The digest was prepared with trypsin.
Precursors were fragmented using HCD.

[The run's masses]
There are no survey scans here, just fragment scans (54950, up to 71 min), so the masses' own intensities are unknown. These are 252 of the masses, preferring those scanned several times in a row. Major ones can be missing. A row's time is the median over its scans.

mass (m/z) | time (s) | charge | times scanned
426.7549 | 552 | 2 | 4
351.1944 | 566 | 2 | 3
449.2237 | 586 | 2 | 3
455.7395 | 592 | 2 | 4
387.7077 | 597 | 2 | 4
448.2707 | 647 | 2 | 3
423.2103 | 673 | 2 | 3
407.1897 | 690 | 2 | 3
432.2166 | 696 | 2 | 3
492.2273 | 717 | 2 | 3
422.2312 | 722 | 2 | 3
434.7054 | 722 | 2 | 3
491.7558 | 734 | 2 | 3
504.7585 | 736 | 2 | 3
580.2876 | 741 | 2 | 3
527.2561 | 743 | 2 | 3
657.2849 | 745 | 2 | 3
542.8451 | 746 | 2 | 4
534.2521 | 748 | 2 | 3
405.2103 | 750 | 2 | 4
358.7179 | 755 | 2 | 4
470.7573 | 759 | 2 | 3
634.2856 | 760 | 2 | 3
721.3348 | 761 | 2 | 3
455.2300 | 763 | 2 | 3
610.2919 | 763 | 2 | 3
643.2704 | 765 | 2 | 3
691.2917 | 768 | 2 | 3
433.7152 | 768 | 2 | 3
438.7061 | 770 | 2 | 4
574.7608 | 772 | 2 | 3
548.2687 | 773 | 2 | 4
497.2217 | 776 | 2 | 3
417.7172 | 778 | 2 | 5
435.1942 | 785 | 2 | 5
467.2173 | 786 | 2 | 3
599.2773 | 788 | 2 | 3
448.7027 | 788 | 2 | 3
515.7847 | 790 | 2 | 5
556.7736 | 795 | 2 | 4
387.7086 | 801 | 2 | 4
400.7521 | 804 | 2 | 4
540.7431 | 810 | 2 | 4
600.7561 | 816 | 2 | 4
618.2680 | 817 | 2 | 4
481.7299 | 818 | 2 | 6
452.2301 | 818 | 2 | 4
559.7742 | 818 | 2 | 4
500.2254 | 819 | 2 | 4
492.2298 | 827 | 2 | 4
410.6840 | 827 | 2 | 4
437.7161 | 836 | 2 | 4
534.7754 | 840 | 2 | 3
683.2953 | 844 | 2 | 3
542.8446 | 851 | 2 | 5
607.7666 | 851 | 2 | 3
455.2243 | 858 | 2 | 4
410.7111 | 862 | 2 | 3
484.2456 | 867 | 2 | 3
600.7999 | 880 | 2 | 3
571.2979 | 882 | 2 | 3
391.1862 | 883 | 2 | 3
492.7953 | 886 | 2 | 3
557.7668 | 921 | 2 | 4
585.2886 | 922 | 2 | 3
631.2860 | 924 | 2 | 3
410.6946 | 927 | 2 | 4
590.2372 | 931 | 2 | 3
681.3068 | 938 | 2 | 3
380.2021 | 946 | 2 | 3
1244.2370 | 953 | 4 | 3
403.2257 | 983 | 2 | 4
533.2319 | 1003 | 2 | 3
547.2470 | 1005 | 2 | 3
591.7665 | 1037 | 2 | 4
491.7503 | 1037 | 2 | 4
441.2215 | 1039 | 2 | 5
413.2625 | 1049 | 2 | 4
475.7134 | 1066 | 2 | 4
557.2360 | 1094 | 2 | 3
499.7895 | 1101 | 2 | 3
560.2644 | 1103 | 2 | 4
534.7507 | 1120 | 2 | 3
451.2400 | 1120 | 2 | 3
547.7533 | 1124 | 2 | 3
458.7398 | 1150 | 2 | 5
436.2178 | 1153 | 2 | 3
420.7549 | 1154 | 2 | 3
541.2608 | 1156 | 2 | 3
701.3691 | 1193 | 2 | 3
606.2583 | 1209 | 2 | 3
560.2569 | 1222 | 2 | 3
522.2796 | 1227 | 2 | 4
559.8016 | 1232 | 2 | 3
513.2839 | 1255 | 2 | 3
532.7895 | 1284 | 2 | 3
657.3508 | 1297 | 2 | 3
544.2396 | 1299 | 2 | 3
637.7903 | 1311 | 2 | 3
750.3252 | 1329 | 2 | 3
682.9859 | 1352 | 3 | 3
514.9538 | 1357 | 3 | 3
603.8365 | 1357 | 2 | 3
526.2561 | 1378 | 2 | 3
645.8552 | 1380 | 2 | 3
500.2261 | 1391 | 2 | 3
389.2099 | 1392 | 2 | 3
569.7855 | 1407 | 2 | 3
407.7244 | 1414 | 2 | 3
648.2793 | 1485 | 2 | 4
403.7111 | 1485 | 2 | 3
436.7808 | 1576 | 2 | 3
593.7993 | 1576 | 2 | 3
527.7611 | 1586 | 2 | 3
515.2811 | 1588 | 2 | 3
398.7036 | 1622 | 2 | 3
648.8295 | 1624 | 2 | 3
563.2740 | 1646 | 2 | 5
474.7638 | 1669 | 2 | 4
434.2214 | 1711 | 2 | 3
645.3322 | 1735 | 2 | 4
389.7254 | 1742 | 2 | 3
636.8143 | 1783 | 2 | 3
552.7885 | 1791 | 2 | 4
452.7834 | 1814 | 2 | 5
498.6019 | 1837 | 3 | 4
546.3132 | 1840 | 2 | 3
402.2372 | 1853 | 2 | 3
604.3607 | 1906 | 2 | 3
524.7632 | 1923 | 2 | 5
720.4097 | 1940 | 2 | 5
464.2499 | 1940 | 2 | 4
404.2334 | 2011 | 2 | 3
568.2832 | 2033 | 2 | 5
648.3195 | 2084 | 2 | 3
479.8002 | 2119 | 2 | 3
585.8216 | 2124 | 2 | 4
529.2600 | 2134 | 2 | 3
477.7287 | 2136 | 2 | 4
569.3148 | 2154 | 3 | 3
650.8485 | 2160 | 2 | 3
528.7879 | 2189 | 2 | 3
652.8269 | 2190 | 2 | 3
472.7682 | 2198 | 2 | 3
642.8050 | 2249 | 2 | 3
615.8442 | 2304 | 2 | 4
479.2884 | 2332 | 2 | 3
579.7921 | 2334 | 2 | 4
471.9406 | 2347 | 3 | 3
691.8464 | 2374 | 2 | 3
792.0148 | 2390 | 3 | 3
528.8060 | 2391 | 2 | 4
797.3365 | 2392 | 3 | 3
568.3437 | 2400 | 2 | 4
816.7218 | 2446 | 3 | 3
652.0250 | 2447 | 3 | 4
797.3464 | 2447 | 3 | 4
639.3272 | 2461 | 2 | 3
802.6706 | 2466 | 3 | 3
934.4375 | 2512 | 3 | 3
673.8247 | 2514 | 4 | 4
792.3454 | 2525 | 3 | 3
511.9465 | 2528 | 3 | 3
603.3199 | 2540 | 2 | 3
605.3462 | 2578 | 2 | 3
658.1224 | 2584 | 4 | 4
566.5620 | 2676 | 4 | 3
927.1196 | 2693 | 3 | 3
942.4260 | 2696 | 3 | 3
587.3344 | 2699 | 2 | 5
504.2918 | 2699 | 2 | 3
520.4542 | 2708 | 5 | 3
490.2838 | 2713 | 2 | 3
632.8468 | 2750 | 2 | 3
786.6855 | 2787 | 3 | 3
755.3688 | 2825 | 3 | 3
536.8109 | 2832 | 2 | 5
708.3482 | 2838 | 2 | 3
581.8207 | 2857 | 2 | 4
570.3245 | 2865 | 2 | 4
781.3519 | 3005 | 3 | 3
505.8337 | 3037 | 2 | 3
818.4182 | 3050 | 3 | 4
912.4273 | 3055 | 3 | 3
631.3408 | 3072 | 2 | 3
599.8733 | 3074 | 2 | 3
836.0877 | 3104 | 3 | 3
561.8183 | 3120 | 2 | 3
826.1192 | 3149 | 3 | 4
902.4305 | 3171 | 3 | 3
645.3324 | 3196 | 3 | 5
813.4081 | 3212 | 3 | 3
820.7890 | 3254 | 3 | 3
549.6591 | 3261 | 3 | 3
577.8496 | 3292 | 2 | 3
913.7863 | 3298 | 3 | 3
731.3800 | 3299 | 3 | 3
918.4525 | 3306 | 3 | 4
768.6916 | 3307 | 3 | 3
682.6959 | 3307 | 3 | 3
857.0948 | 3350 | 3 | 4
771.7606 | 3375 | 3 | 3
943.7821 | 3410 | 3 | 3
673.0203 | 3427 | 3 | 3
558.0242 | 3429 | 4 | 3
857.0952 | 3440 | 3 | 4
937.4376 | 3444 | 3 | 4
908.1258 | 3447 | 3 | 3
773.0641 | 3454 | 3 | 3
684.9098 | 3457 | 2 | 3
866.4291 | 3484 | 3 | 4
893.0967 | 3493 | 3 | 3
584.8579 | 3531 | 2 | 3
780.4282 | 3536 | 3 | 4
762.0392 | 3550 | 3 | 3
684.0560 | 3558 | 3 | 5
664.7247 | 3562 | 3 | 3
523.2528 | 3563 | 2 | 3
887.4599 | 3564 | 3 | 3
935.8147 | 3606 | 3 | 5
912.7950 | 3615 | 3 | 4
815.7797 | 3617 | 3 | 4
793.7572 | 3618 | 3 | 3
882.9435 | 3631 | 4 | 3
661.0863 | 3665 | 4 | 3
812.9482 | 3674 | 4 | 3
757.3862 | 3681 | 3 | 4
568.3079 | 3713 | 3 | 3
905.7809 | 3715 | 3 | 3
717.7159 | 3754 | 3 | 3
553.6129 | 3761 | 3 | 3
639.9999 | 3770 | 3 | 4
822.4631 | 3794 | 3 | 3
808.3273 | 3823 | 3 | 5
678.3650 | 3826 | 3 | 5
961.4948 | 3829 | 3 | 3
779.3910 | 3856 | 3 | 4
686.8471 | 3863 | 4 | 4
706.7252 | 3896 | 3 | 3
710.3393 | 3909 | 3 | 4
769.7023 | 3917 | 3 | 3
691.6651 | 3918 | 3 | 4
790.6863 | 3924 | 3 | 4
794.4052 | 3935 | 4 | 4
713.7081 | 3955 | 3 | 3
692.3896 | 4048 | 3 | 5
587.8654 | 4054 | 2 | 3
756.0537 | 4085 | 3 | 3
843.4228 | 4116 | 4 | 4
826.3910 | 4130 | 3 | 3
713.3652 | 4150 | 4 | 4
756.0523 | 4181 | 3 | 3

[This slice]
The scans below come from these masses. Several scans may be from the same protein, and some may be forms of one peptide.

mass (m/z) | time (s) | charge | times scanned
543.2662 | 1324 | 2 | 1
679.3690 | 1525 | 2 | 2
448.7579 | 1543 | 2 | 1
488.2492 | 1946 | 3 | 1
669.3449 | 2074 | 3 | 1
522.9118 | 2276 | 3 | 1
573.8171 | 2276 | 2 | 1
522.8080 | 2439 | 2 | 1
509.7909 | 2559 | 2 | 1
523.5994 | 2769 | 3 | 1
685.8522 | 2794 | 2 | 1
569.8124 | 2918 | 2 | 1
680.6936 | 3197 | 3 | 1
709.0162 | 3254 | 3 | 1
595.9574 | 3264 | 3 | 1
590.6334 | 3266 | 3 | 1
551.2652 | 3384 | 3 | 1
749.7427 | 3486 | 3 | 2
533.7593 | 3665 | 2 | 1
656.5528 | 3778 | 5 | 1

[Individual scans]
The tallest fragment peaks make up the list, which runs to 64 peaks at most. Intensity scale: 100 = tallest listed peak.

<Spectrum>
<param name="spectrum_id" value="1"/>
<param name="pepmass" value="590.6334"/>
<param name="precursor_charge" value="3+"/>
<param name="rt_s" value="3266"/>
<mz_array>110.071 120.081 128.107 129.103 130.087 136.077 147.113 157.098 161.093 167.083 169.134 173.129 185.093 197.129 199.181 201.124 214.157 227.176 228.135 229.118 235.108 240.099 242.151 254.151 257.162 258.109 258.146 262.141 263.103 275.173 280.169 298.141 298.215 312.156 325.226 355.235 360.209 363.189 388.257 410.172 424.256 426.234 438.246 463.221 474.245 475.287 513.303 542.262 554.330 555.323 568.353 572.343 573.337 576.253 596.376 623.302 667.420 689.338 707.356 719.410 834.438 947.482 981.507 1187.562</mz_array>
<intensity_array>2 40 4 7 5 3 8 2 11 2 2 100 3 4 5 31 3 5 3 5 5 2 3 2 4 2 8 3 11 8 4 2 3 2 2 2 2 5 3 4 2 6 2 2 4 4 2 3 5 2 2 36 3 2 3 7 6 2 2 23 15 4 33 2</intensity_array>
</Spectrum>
Fragment ions: y1 = 147.11; y2 = 262.14; y3 = 363.19; y5 = 623.30; y5++ = 312.16; y10 = 1187.56; y12++ = 707.36; b2 = 229.12; b8 = 947.48; y1-H2O = 129.10; y1-NH3 = 130.09; a2 = 201.12; imm(Y) = 136.08
Possible identities:
- VEQLLNLDVTPYTDK and a sodium ion in place of a proton (+21.982 Da), position not fixed by the fragments	likely, 75%
- something else	unlikely, 25%

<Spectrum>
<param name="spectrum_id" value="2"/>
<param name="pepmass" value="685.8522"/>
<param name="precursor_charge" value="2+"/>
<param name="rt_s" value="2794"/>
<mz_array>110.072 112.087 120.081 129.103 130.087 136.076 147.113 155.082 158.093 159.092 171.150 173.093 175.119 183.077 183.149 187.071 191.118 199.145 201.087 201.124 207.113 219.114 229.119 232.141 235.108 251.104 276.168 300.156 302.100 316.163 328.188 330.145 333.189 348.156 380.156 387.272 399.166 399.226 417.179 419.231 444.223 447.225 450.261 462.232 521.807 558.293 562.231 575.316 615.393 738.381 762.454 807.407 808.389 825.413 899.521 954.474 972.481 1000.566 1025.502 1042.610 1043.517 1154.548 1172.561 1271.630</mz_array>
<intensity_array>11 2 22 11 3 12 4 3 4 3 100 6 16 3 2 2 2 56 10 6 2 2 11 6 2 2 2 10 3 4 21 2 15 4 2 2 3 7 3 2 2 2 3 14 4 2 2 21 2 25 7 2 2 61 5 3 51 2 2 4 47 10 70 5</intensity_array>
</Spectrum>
Fragment ions: y1 = 175.12; y2 = 232.14; y3 = 333.19; y4 = 462.23; y5 = 575.32; y6 = 738.38; y7 = 825.41; y8 = 972.48; y9 = 1043.52; y10 = 1172.56; y11 = 1271.63; b2 = 199.15; b3 = 328.19; b4 = 399.23; y1-NH3 = 158.09; y3-NH3 = 316.16; y4-H2O = 444.22; y5-NH3 = 558.29; y7-H2O = 807.41; y7-NH3 = 808.39; y8-H2O = 954.47; y9-H2O = 1025.50; y10-H2O = 1154.55; a2 = 171.15; internal EA-CO = 173.09; internal EA-H2O = 183.08; internal AF-CO = 191.12; internal EA = 201.09; internal VE-CO = 201.12; internal FS-CO = 207.11; internal AF = 219.11; internal VE = 229.12; internal FS = 235.11; internal SY = 251.10; internal VEA = 300.16; internal EAF-H2O = 330.15; internal EAF = 348.16; internal VEAF = 447.23; imm(R-NH3) = 112.09; imm(F) = 120.08; imm(Y) = 136.08
Possible identities:
- VVEAFSYLETGR	confident, 99%
From: Enoyl reductase (ER) domain-containing protein (CFC21_082723, A0A9R1I750)

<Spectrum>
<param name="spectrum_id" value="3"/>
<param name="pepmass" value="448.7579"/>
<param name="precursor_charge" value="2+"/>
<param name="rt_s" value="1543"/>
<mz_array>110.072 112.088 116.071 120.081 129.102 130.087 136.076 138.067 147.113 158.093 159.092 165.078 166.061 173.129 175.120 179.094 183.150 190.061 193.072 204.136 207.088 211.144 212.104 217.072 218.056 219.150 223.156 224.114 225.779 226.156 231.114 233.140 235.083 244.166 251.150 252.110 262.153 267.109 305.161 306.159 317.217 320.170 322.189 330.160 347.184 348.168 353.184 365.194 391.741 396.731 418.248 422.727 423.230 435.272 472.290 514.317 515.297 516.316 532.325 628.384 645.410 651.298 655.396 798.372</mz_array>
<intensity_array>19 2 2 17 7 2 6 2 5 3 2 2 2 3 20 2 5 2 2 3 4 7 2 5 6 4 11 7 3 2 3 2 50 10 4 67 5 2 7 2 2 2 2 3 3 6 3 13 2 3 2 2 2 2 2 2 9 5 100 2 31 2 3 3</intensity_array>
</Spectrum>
Fragment ions: y1 = 175.12; y2 = 322.19; y3 = 435.27; y4 = 532.33; y5 = 645.41; y6++ = 391.74; b2 = 252.11; b3 = 365.19; y1-NH3 = 158.09; y2-NH3 = 305.16; y3-NH3 = 418.25; y4-H2O = 514.32; y4-NH3 = 515.30; y5-NH3 = 628.38; b2-NH3 = 235.08; b3-H2O = 347.18; b3-NH3 = 348.17; a2 = 224.11; internal IP-CO = 183.15; internal IP = 211.14; internal HI-CO = 223.16; internal HI = 251.15; imm(H) = 110.07; imm(R-NH3) = 112.09; imm(F) = 120.08
Possible identities:
- NHIPLFR	confident, 99%

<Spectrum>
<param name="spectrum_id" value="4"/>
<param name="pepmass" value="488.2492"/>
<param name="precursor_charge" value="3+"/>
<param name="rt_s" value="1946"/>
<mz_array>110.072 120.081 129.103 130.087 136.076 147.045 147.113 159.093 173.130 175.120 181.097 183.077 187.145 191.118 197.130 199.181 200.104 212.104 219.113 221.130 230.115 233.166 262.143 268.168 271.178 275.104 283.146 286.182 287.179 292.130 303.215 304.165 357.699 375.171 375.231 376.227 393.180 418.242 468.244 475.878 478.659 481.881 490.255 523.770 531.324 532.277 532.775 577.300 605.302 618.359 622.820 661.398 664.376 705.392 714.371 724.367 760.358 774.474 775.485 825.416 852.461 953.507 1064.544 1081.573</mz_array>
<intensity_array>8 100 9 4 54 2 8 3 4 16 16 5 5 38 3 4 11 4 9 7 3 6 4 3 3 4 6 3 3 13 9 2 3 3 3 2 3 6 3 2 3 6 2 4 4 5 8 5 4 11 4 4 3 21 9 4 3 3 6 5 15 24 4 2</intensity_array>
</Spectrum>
Fragment ions: y1 = 147.11; y2 = 303.22; y3 = 418.24; y4 = 531.32; y5 = 618.36; y6 = 705.39; y7 = 852.46; y8 = 953.51; y9 = 1081.57; y10++ = 622.82; b2 = 219.11; y1-H2O = 129.10; y1-NH3 = 130.09; y9-NH3 = 1064.54; y9-H2O++ = 532.28; y9-NH3++ = 532.78; a2 = 191.12; internal QT-H2O = 212.10; internal QT = 230.12; internal YQ = 292.13; internal YQT = 393.18; imm(F) = 120.08; imm(Y) = 136.08
Possible identities:
- AFYQTFSSIDRK	confident, 99%

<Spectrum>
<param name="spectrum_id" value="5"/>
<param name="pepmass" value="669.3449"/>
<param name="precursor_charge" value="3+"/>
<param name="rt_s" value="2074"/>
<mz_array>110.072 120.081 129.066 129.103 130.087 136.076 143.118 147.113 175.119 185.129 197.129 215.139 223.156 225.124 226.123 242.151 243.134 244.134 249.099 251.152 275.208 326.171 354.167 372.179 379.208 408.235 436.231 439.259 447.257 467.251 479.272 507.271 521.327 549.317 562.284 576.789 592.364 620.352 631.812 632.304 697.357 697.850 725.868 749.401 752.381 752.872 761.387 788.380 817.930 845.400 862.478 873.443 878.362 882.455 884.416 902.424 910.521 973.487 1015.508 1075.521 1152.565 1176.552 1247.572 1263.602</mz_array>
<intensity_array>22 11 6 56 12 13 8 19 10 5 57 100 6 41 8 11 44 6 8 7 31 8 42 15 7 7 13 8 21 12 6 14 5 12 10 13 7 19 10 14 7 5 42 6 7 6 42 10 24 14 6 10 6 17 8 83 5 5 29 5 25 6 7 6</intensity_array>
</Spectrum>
Fragment ions: y1 = 147.11; y2 = 275.21; y4 = 447.26; y5 = 562.28; y7 = 788.38; y8 = 845.40; y9 = 902.42; y10 = 1015.51; y11 = 1152.57; y11++ = 576.79; y13++ = 697.36; y14++ = 725.87; y15++ = 761.39; y16++ = 817.93; y17++ = 882.46; b2 = 243.13; b3 = 372.18; y1-H2O = 129.10; y1-NH3 = 130.09; y9-H2O = 884.42; y12-NH3 = 1263.60; y12-H2O++ = 631.81; y12-NH3++ = 632.30; y15-H2O++ = 752.38; y15-NH3++ = 752.87; y17-H2O++ = 873.44; b2-H2O = 225.12; b3-H2O = 354.17; b4-H2O = 467.25; a2 = 215.14; internal AG = 129.07; internal LA = 185.13; internal HI-CO = 223.16; internal IQ = 242.15; internal HI = 251.15; internal IQH = 379.21; internal GIQH = 436.23; imm(H) = 110.07
Possible identities:
- ELELAGIQHIGGPEDGDKK	confident, 99%

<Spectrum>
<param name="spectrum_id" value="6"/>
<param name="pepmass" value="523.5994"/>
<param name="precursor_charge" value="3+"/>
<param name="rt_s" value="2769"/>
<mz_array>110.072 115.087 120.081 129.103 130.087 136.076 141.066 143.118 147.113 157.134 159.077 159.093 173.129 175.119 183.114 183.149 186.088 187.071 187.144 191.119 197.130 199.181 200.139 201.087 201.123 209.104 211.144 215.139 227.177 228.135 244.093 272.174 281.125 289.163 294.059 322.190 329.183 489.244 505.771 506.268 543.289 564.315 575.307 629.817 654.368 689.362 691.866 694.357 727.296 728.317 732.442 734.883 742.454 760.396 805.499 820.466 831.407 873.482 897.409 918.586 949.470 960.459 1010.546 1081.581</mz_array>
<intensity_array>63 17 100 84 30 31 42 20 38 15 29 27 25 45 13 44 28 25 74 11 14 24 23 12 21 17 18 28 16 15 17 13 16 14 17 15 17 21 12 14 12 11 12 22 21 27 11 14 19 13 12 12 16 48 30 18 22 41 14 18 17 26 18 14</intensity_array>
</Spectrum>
Fragment ions: y1 = 175.12; y2 = 289.16; y4 = 489.24; y6 = 689.36; y7 = 760.40; y8 = 873.48; y9 = 1010.55; y9++ = 505.77; y10 = 1081.58; y13++ = 691.87; b2 = 187.07; b3 = 244.09; b10-H2O = 949.47; a2 = 159.08; internal IAH = 322.19; imm(H) = 110.07; y9++ M+1 = 506.27
Possible identities:
- ADGMIAHLASLAENR	confident, 99%

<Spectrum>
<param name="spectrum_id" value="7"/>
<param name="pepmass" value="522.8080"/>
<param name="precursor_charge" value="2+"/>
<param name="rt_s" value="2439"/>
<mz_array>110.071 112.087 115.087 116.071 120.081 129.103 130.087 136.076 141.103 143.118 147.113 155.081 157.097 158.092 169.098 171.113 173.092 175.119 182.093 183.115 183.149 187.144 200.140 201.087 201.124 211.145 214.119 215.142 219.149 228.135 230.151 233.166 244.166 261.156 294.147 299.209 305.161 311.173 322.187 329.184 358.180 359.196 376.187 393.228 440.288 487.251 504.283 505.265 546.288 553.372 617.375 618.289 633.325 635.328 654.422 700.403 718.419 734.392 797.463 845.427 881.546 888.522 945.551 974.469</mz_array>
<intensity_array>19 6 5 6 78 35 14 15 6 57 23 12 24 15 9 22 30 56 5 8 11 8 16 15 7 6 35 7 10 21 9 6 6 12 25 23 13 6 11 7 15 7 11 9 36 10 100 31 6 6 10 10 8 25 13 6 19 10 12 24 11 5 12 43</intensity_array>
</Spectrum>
Fragment ions: y1 = 147.11; y2 = 294.15; y4 = 504.28; y5 = 617.38; y6 = 718.42; y8 = 888.52; y9 = 945.55; b2 = 157.10; b3 = 214.12; y1-NH3 = 130.09; y2-CH4SO = 230.15; y4-CH4SO = 440.29; y4-NH3 = 487.25; y5-CH4SO = 553.37; y6-CH4SO = 654.42; y6-H2O = 700.40; y9-CH4SO = 881.55; a2 = 129.10; internal GGI = 228.14; internal GGIT = 329.18; internal PIM[Oxidation] = 358.18
Possible identities:
- VGGITLPIM[Oxidation]K	confident, 99%

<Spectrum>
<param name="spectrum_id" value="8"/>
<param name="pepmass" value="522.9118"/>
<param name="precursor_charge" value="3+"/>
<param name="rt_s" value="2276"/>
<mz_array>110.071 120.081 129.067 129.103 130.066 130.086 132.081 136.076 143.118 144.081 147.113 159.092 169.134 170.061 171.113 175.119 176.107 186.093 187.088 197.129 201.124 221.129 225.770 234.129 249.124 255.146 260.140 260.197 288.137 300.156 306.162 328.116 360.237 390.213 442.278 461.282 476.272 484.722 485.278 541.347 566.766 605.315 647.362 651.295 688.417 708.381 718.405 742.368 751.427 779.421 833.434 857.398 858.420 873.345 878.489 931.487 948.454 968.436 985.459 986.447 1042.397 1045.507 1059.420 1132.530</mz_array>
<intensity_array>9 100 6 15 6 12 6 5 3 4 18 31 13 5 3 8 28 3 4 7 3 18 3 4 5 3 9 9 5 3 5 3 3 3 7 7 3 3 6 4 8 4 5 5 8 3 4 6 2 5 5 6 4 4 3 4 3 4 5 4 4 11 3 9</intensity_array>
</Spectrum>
Fragment ions: y1 = 147.11; y2 = 260.20; y4 = 476.27; y5 = 605.32; y6 = 742.37; y7 = 857.40; y8 = 985.46; y9 = 1132.53; y9++ = 566.77; b2 = 249.12; y1-H2O = 129.10; y1-NH3 = 130.09; y8-NH3 = 968.44; y8-NH3++ = 484.72; y10-NH3++ = 651.30; a2 = 221.13; internal TW-CO = 260.14; internal TW = 288.14; imm(H) = 110.07; imm(F) = 120.08; imm(W) = 159.09
Possible identities:
- FTWFQDHESEIK	confident, 99%

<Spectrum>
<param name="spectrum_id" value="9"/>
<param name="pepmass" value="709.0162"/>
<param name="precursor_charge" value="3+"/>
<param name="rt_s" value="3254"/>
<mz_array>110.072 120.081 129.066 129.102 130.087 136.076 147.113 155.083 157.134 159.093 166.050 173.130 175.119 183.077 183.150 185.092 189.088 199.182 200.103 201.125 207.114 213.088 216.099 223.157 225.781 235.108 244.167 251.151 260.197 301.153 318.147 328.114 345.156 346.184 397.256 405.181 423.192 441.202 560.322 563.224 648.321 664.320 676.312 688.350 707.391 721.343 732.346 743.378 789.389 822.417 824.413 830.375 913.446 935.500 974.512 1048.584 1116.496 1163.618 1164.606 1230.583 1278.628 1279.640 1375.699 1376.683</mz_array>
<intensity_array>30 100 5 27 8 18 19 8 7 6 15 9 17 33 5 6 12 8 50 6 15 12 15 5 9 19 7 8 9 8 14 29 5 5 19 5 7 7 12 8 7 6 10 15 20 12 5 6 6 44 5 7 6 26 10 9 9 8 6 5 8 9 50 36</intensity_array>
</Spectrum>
Fragment ions: y1 = 147.11; y2 = 260.20; y3 = 397.26; y4 = 560.32; y5 = 707.39; y6 = 822.42; y7 = 935.50; y8 = 1048.58; y9 = 1163.62; y11 = 1375.70; y11++ = 688.35; b2 = 200.10; b3 = 301.15; y1-H2O = 129.10; y1-NH3 = 130.09; y12-H2O++ = 743.38; b2-NH3 = 183.08; b8-NH3 = 830.38; internal PD-CO = 185.09; internal TS = 189.09; internal SF-CO = 207.11; internal PD = 213.09; internal SQ = 216.10; internal HL-CO = 223.16; internal SF = 235.11; internal HL = 251.15; internal PDD = 328.11; internal PDDL = 441.20; internal DFYH = 563.22; imm(H) = 110.07; imm(F) = 120.08; imm(Y) = 136.08
Possible identities:
- AQTSFSQPDDLIDFYHLK	confident, 99%

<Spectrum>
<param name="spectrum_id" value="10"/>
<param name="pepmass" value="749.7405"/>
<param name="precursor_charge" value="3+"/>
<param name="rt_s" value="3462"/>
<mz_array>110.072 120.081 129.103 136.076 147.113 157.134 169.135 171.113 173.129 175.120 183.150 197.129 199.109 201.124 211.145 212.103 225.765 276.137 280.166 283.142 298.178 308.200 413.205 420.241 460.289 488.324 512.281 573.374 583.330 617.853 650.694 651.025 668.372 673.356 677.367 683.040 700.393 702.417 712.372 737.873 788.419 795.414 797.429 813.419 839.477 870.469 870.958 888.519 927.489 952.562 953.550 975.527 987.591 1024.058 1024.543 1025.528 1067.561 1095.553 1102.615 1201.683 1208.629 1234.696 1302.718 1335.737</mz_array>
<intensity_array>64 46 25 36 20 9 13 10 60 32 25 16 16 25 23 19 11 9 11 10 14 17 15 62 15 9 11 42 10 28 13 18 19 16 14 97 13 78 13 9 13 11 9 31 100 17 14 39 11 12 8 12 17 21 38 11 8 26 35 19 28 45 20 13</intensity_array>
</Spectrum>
Fragment ions: y1 = 175.12; y4 = 460.29; y5 = 573.37; y6 = 702.42; y7 = 839.48; y7++ = 420.24; y8 = 952.56; y11 = 1234.70; y11++ = 617.85; y12 = 1335.74; y12++ = 668.37; y15++ = 870.47; y17++ = 975.53; y18++ = 1024.06; y18+++ = 683.04; b2 = 201.12; b3 = 298.18; y14-NH3++ = 788.42; b3-H2O = 280.17; a2 = 173.13; internal TP-CO = 171.11; internal LP-CO = 183.15; internal TP = 199.11; internal LP = 211.15; internal PN = 212.10; internal FQ = 276.14; internal PNA = 283.14; internal LPP = 308.20; internal PPLFQ = 583.33; internal PPLFQE = 712.37; imm(H) = 110.07; imm(F) = 120.08
Possible identities:
- SLPPLFQETPNAIHELTIAR	confident, 99%
Another precursor seems to contribute: VPTVDVSVVDLTVR (2+), giving b2 = 197.13; y4 = 488.32; y8 = 888.52; y9 = 987.59; y10 = 1102.62; y11 = 1201.68

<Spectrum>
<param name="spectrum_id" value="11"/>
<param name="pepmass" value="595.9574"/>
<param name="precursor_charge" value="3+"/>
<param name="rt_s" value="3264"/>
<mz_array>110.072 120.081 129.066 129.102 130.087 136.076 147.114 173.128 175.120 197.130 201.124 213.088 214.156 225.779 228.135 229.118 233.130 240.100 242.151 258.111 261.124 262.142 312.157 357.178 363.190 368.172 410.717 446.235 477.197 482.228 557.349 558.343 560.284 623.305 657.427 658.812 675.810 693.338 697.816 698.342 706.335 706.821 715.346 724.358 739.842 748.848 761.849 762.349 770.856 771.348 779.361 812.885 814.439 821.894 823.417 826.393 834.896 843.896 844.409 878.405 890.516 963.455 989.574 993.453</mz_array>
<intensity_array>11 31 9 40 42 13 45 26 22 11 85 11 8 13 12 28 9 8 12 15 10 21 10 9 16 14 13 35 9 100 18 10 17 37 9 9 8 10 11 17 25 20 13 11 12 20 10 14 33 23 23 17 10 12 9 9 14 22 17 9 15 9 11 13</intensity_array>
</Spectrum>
Fragment ions: y1 = 147.11; y2 = 262.14; y3 = 363.19; y5 = 623.31; y5++ = 312.16; y6 = 724.36; y7 = 823.42; y11++ = 658.81; y12++ = 715.35; y14++ = 843.90; b2 = 229.12; b3 = 357.18; b8 = 963.46; y1-H2O = 129.10; y1-NH3 = 130.09; y6-H2O = 706.34; y12-NH3++ = 706.82; y13-NH3++ = 770.86; y14-H2O++ = 834.90; a2 = 201.12; internal PYTD = 477.20; imm(Y) = 136.08
Possible identities:
- VEQLLNLDVTPYTDK + a calcium ion in place of two protons (+37.947 Da) (site open)	probable, 90%

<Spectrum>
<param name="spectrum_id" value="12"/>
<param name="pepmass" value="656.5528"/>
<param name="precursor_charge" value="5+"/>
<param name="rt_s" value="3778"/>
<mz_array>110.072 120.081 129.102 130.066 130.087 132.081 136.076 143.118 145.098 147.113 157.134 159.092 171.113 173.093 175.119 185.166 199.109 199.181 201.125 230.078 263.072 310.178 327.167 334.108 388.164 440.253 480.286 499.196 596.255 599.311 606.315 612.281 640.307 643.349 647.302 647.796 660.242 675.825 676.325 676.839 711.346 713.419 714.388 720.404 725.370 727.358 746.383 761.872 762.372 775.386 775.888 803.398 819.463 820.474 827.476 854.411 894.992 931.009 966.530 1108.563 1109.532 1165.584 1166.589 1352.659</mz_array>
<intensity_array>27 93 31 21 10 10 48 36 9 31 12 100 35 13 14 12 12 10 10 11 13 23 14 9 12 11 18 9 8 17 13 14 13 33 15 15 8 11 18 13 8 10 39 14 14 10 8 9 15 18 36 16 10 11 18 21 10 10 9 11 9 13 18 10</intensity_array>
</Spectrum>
Fragment ions: y1 = 147.11; y2 = 310.18; y4 = 480.29; y5 = 643.35; y6 = 714.39; y7 = 827.48; b2 = 171.11; y1-H2O = 129.10; y1-NH3 = 130.09; b11-CH4SO = 966.53; a2 = 143.12; internal M[Oxidation]DA = 334.11; imm(H) = 110.07; imm(Y) = 136.08
Possible identities:
- AVM[Oxidation]DAATIAGLHPLHLIHETTATALAYGIYK	possible, 60%
- something else	possible, 40%

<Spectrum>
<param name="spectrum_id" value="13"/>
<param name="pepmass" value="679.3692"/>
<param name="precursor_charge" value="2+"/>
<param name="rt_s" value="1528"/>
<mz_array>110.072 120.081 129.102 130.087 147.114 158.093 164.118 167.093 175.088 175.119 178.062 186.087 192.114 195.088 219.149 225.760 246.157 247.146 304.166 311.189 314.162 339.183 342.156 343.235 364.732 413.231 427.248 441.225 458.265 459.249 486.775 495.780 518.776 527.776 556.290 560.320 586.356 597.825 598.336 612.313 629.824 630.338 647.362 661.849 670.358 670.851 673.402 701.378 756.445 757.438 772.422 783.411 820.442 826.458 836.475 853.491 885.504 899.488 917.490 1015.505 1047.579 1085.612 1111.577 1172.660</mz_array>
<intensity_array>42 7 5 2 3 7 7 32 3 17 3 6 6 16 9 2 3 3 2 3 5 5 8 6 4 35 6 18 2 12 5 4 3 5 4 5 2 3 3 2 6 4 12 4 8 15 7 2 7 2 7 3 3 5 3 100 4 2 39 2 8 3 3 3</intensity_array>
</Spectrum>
Fragment ions: y1 = 147.11; y3 = 343.24; y4 = 458.27; y5 = 586.36; y6 = 701.38; y7 = 772.42; y8 = 885.50; y10 = 1085.61; y11 = 1172.66; b2 = 186.09; b10 = 1015.51; y1-H2O = 129.10; y1-NH3 = 130.09; a2 = 158.09; parent-H2O++ = 670.36; parent-NH3++ = 670.85
Possible identities:
- NASSLLADKDPVK	probable, 90%

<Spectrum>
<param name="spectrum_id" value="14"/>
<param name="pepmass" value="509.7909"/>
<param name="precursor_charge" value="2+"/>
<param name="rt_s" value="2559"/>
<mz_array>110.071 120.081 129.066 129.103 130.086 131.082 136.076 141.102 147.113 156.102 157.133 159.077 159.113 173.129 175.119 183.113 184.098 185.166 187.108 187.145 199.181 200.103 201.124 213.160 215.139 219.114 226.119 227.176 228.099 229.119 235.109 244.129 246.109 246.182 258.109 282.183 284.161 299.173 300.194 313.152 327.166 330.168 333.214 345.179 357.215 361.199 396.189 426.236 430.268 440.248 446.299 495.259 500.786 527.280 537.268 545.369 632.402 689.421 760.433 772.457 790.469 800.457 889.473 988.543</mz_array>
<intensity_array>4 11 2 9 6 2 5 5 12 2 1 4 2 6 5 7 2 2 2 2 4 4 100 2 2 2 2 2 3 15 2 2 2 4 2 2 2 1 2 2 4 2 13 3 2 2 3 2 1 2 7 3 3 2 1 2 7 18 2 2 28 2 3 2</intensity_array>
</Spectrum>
Fragment ions: y1 = 147.11; y2 = 246.18; y3 = 333.21; y4 = 446.30; y5 = 545.37; y6 = 632.40; y7 = 689.42; y8 = 790.47; b2 = 229.12; b3 = 330.17; y1-H2O = 129.10; y1-NH3 = 130.09; y8-H2O = 772.46; a2 = 201.12; parent-H2O++ = 500.79; internal TG-CO = 131.08; internal TG = 159.08; internal SV-CO = 159.11; internal VL-CO = 185.17; internal SV = 187.11; internal LT-CO = 187.15; internal VL = 213.16; internal LT = 215.14; internal GSV-H2O = 226.12; internal TGS-H2O = 228.10; internal GSV = 244.13; internal TGS = 246.11; internal SVL-H2O = 282.18; internal SVL = 300.19; internal TGSV = 345.18; internal GSVL = 357.22
Possible identities:
- DLTGSVLSVK	confident, 99%

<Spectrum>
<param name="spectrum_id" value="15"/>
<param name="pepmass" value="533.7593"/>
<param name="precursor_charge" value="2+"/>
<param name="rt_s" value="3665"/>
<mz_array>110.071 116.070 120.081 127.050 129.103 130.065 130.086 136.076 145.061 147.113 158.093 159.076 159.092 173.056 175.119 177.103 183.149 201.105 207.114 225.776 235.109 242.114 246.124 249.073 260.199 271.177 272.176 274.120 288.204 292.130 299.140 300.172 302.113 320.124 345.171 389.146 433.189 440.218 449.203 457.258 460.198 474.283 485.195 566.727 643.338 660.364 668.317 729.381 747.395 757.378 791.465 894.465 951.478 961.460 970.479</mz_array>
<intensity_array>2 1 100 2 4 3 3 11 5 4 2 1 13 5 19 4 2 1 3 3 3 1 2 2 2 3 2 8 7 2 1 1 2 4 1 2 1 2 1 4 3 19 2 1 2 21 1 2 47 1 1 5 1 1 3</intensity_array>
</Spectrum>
Fragment ions: y1 = 175.12; y2 = 288.20; y3 = 474.28; y4 = 660.36; y5 = 747.40; y6 = 894.47; y7 = 951.48; b2 = 173.06; b3 = 320.12; y1-NH3 = 158.09; y2-NH3 = 271.18; y3-NH3 = 457.26; y4-NH3 = 643.34; y5-H2O = 729.38; b3-H2O = 302.11; b4-H2O = 389.15; a2 = 145.06; a3 = 292.13; internal FS-CO = 207.11; internal FS = 235.11; internal SW-CO = 246.12; internal WI-CO = 272.18; internal SW = 274.12; internal WI = 300.17; internal SWW = 460.20; imm(F) = 120.08; imm(W) = 159.09
Possible identities:
- DGFSWWIR	confident, 99%

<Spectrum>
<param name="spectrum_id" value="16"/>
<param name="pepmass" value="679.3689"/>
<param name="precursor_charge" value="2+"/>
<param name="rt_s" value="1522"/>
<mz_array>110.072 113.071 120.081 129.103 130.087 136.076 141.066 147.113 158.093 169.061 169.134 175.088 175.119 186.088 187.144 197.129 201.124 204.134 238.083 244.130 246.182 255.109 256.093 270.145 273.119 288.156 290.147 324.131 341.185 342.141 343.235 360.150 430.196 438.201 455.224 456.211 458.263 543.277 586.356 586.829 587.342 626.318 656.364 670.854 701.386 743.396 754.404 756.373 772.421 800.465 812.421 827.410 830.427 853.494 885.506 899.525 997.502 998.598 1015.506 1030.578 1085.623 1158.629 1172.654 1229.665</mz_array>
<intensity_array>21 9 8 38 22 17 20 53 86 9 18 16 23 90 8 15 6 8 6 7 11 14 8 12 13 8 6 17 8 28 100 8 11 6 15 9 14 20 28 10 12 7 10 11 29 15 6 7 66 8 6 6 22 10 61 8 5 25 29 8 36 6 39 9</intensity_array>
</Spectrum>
Same precursor as scan 13 and at about the same time. The peaks in common include that scan's y3, y4, y5, y6, y7, y8, y10 and y11.
Fragment ions: y1 = 147.11; y2 = 246.18; y3 = 343.24; y4 = 458.26; y5 = 586.36; y6 = 701.39; y7 = 772.42; y8 = 885.51; y9 = 998.60; y10 = 1085.62; y11 = 1172.65; y11++ = 586.83; b2 = 186.09; b3 = 273.12; b4 = 360.15; b10 = 1015.51; y1-H2O = 129.10; y1-NH3 = 130.09; y7-H2O = 754.40; b2-NH3 = 169.06; b3-H2O = 255.11; b3-NH3 = 256.09; b4-H2O = 342.14; b5-H2O = 455.22; b5-NH3 = 456.21; b10-H2O = 997.50; a2 = 158.09; parent-NH3++ = 670.85; internal PV-CO = 169.13; internal PV = 197.13; internal SL = 201.12; internal DK = 244.13; internal SSL-H2O = 270.15; internal SSL = 288.16; internal KDP = 341.19; internal ADKD = 430.20
Possible identities:
- NASSLLADKDPVK	confident, 99%
Another precursor seems to contribute: KAQMVVQVEAVR (2+), giving y1 = 175.12; y7 = 800.47; y9 = 1030.58; y10 = 1158.63; y11 = 1229.67

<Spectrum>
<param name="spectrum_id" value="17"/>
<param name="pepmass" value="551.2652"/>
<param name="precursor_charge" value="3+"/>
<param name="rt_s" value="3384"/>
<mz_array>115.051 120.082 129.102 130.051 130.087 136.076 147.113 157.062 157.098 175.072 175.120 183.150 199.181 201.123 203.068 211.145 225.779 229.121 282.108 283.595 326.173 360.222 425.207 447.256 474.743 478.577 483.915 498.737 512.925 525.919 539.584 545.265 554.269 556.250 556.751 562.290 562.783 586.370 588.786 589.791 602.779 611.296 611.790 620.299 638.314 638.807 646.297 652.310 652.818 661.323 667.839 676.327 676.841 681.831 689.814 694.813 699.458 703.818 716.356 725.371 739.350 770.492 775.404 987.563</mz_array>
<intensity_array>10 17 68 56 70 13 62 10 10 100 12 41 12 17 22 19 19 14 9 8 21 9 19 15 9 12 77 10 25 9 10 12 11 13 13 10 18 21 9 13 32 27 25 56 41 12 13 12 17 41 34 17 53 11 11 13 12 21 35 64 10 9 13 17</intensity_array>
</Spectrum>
Fragment ions: y1 = 147.11; y4 = 360.22; y5 = 447.26; y6 = 562.29; y7 = 676.33; y8 = 775.40; y10 = 987.56; y12++ = 620.30; y13++ = 676.84; y14++ = 725.37; y14+++ = 483.92; y15+++ = 512.93; b2 = 203.07; y1-H2O = 129.10; y1-NH3 = 130.09; y12-H2O++ = 611.30; y12-NH3++ = 611.79; y13-H2O++ = 667.84; y14-H2O++ = 716.36; b3-H2O = 282.11; a2 = 175.07; parent-H2O+++ = 545.27; internal GG = 115.05; internal GV = 157.10; internal PL-CO = 183.15; internal PL = 211.15
Possible identities:
- DSPLDVIVVNDSGGVK and a calcium ion in place of two protons (+37.947 Da), position not fixed by the fragments	probable, 90%

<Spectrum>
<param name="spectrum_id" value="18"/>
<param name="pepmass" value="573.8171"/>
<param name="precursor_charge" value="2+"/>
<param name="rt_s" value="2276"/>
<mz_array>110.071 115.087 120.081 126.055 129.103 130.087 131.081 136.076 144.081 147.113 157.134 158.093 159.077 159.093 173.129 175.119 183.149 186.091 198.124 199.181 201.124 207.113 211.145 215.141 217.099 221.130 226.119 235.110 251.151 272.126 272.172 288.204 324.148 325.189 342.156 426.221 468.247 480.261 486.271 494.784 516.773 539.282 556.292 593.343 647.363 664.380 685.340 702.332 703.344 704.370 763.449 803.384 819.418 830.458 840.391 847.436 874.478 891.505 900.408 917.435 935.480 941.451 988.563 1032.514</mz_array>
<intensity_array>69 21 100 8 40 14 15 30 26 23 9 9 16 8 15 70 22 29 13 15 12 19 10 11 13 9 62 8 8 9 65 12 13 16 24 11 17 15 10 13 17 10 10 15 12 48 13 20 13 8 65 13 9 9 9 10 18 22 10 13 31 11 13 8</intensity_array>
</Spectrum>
Fragment ions: y1 = 175.12; y4 = 480.26; y5 = 593.34; y6 = 664.38; y7 = 763.45; y8 = 891.51; y9 = 988.56; y9++ = 494.78; b2 = 159.08; y1-NH3 = 158.09; y8-NH3 = 874.48; y9-NH3++ = 486.27; a2 = 131.08; internal PQV = 325.19; imm(F) = 120.08
Possible identities:
- SAPQVAIFSAR	confident, 99%
Another precursor seems to contribute: GFHITFVNTEFNHR (3+), giving b3 = 342.16; y3 = 426.22; b5 = 556.29; y5 = 702.33; y6 = 803.38

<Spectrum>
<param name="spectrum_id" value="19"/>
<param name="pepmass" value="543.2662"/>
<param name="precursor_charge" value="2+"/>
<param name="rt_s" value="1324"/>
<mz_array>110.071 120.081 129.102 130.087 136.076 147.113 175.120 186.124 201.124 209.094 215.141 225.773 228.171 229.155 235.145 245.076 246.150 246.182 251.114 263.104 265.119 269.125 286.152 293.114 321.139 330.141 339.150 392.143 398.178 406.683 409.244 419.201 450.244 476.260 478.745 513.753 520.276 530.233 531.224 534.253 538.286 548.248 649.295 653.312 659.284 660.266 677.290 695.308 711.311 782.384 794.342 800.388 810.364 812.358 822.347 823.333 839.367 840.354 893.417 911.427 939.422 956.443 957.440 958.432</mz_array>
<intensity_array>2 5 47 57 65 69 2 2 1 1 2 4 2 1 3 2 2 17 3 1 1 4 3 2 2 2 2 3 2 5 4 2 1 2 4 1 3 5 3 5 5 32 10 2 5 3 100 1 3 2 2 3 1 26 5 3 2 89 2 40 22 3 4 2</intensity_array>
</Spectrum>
Fragment ions: y1 = 147.11; y2 = 246.18; y3 = 409.24; y4 = 538.29; y5 = 653.31; y6 = 800.39; y7++ = 478.75; b2 = 286.15; b4 = 548.25; b5 = 677.29; b5++ = 339.15; b6 = 840.35; b7 = 939.42; y1-H2O = 129.10; y1-NH3 = 130.09; y2-H2O = 228.17; y2-NH3 = 229.16; y4-H2O = 520.28; b2-NH3 = 269.13; b4-H2O = 530.23; b4-NH3 = 531.22; b5-H2O = 659.28; b5-NH3 = 660.27; b5-H2O++ = 330.14; b6-H2O = 822.35; b6-NH3 = 823.33; a5 = 649.30; a6 = 812.36; a7 = 911.43; internal DE = 245.08; internal FD = 263.10; internal EY-CO = 265.12; internal EY = 293.11; internal FDE = 392.14; imm(F) = 120.08; imm(Y) = 136.08
Possible identities:
- ERFDEYVK	confident, 99%

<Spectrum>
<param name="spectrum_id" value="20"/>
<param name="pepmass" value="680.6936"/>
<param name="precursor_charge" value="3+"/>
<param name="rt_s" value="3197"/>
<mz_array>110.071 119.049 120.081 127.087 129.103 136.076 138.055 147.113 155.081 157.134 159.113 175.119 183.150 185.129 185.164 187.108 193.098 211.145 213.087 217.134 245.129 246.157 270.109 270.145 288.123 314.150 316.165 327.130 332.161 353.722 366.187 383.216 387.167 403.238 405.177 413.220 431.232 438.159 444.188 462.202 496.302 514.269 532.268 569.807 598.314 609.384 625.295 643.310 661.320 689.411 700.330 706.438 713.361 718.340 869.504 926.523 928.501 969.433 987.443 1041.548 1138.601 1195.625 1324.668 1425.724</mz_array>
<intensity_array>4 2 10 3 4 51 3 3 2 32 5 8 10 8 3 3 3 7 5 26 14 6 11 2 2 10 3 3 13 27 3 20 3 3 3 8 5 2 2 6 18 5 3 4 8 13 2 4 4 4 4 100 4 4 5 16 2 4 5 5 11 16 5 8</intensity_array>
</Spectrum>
Fragment ions: y1 = 175.12; y2 = 246.16; y3 = 383.22; y4 = 496.30; y5 = 609.38; y6 = 706.44; y6++ = 353.72; y7 = 869.50; y8 = 926.52; y9 = 1041.55; y10 = 1138.60; y10++ = 569.81; y11 = 1195.63; y11++ = 598.31; y12 = 1324.67; y13 = 1425.72; y13++ = 713.36; b2 = 185.13; y3-NH3 = 366.19; y6-NH3 = 689.41; a2 = 157.13; internal GP-CO = 127.09; internal GP = 155.08; internal SV-CO = 159.11; internal LP-CO = 183.15; internal SV = 187.11; internal LP = 211.15; internal PD = 213.09; internal PF-CO = 217.13; internal PF = 245.13; internal GPD = 270.11; internal PFS-H2O = 314.15; internal GPDG = 327.13; internal PFS = 332.16; internal PFSV = 431.23; internal PDGYPL = 643.31; internal PFSVTE = 661.32; imm(H) = 110.07; imm(F) = 120.08; imm(Y) = 136.08
Possible identities:
- ALPFSVTEGPDGYPLIHAR	probable, 90%

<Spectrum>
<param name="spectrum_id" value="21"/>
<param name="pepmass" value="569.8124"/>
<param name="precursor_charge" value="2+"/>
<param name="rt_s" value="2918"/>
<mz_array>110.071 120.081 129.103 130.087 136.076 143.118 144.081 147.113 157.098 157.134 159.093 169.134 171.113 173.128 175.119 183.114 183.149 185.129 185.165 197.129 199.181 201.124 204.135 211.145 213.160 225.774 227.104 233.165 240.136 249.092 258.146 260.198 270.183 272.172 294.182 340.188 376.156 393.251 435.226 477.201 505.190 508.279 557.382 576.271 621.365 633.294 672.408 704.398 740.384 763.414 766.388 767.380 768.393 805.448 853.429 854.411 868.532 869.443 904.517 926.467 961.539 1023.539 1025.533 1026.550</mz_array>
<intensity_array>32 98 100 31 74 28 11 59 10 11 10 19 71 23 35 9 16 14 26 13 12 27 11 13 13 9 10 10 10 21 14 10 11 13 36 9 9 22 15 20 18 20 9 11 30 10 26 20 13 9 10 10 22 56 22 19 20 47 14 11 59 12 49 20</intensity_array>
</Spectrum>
Fragment ions: y1 = 147.11; y2 = 294.18; y3 = 393.25; y4 = 508.28; y5 = 621.37; y6 = 768.39; y7 = 869.44; y7++ = 435.23; y9 = 1025.53; b2 = 171.11; b3 = 270.18; y1-H2O = 129.10; y1-NH3 = 130.09; y6-CH4SO = 704.40; y7-CH4SO = 805.45; y8-CH4SO = 904.52; y9-CH4SO = 961.54; a2 = 143.12; internal GVT-H2O = 240.14; internal GVT = 258.15; internal M[Oxidation]LD = 376.16; internal TM[Oxidation]LD = 477.20; imm(F) = 120.08
Possible identities:
- IGVTM[Oxidation]LDVFK	confident, 99%

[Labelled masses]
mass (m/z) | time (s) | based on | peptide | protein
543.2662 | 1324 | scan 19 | ERFDEYVK | -
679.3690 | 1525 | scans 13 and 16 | NASSLLADKDPVK | -
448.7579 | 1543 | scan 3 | NHIPLFR | -
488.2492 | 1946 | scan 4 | AFYQTFSSIDRK | -
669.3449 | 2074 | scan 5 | ELELAGIQHIGGPEDGDKK | -
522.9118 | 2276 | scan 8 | FTWFQDHESEIK | -
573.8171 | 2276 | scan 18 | SAPQVAIFSAR | -
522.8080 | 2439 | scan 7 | VGGITLPIM[Oxidation]K | -
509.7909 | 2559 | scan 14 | DLTGSVLSVK | -
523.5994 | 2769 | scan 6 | ADGMIAHLASLAENR | -
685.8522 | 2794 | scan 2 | VVEAFSYLETGR | Enoyl reductase (ER) domain-containing protein (A0A9R1I750)
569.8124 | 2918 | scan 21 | IGVTM[Oxidation]LDVFK | -
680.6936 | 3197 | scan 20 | ALPFSVTEGPDGYPLIHAR | -
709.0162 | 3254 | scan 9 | AQTSFSQPDDLIDFYHLK | -
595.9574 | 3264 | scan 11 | VEQLLNLDVTPYTDK, carrying a calcium ion in place of two protons (+37.947 Da) at an undetermined site | -
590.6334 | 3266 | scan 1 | VEQLLNLDVTPYTDK, carrying a sodium ion in place of a proton (+21.982 Da) at an undetermined site (uncertain) | -
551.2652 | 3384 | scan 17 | DSPLDVIVVNDSGGVK with a calcium ion in place of two protons (+37.947 Da); the site is not settled | -
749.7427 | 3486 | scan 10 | SLPPLFQETPNAIHELTIAR | -
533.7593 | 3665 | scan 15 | DGFSWWIR | -
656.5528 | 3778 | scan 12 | AVM[Oxidation]DAATIAGLHPLHLIHETTATALAYGIYK (uncertain) | -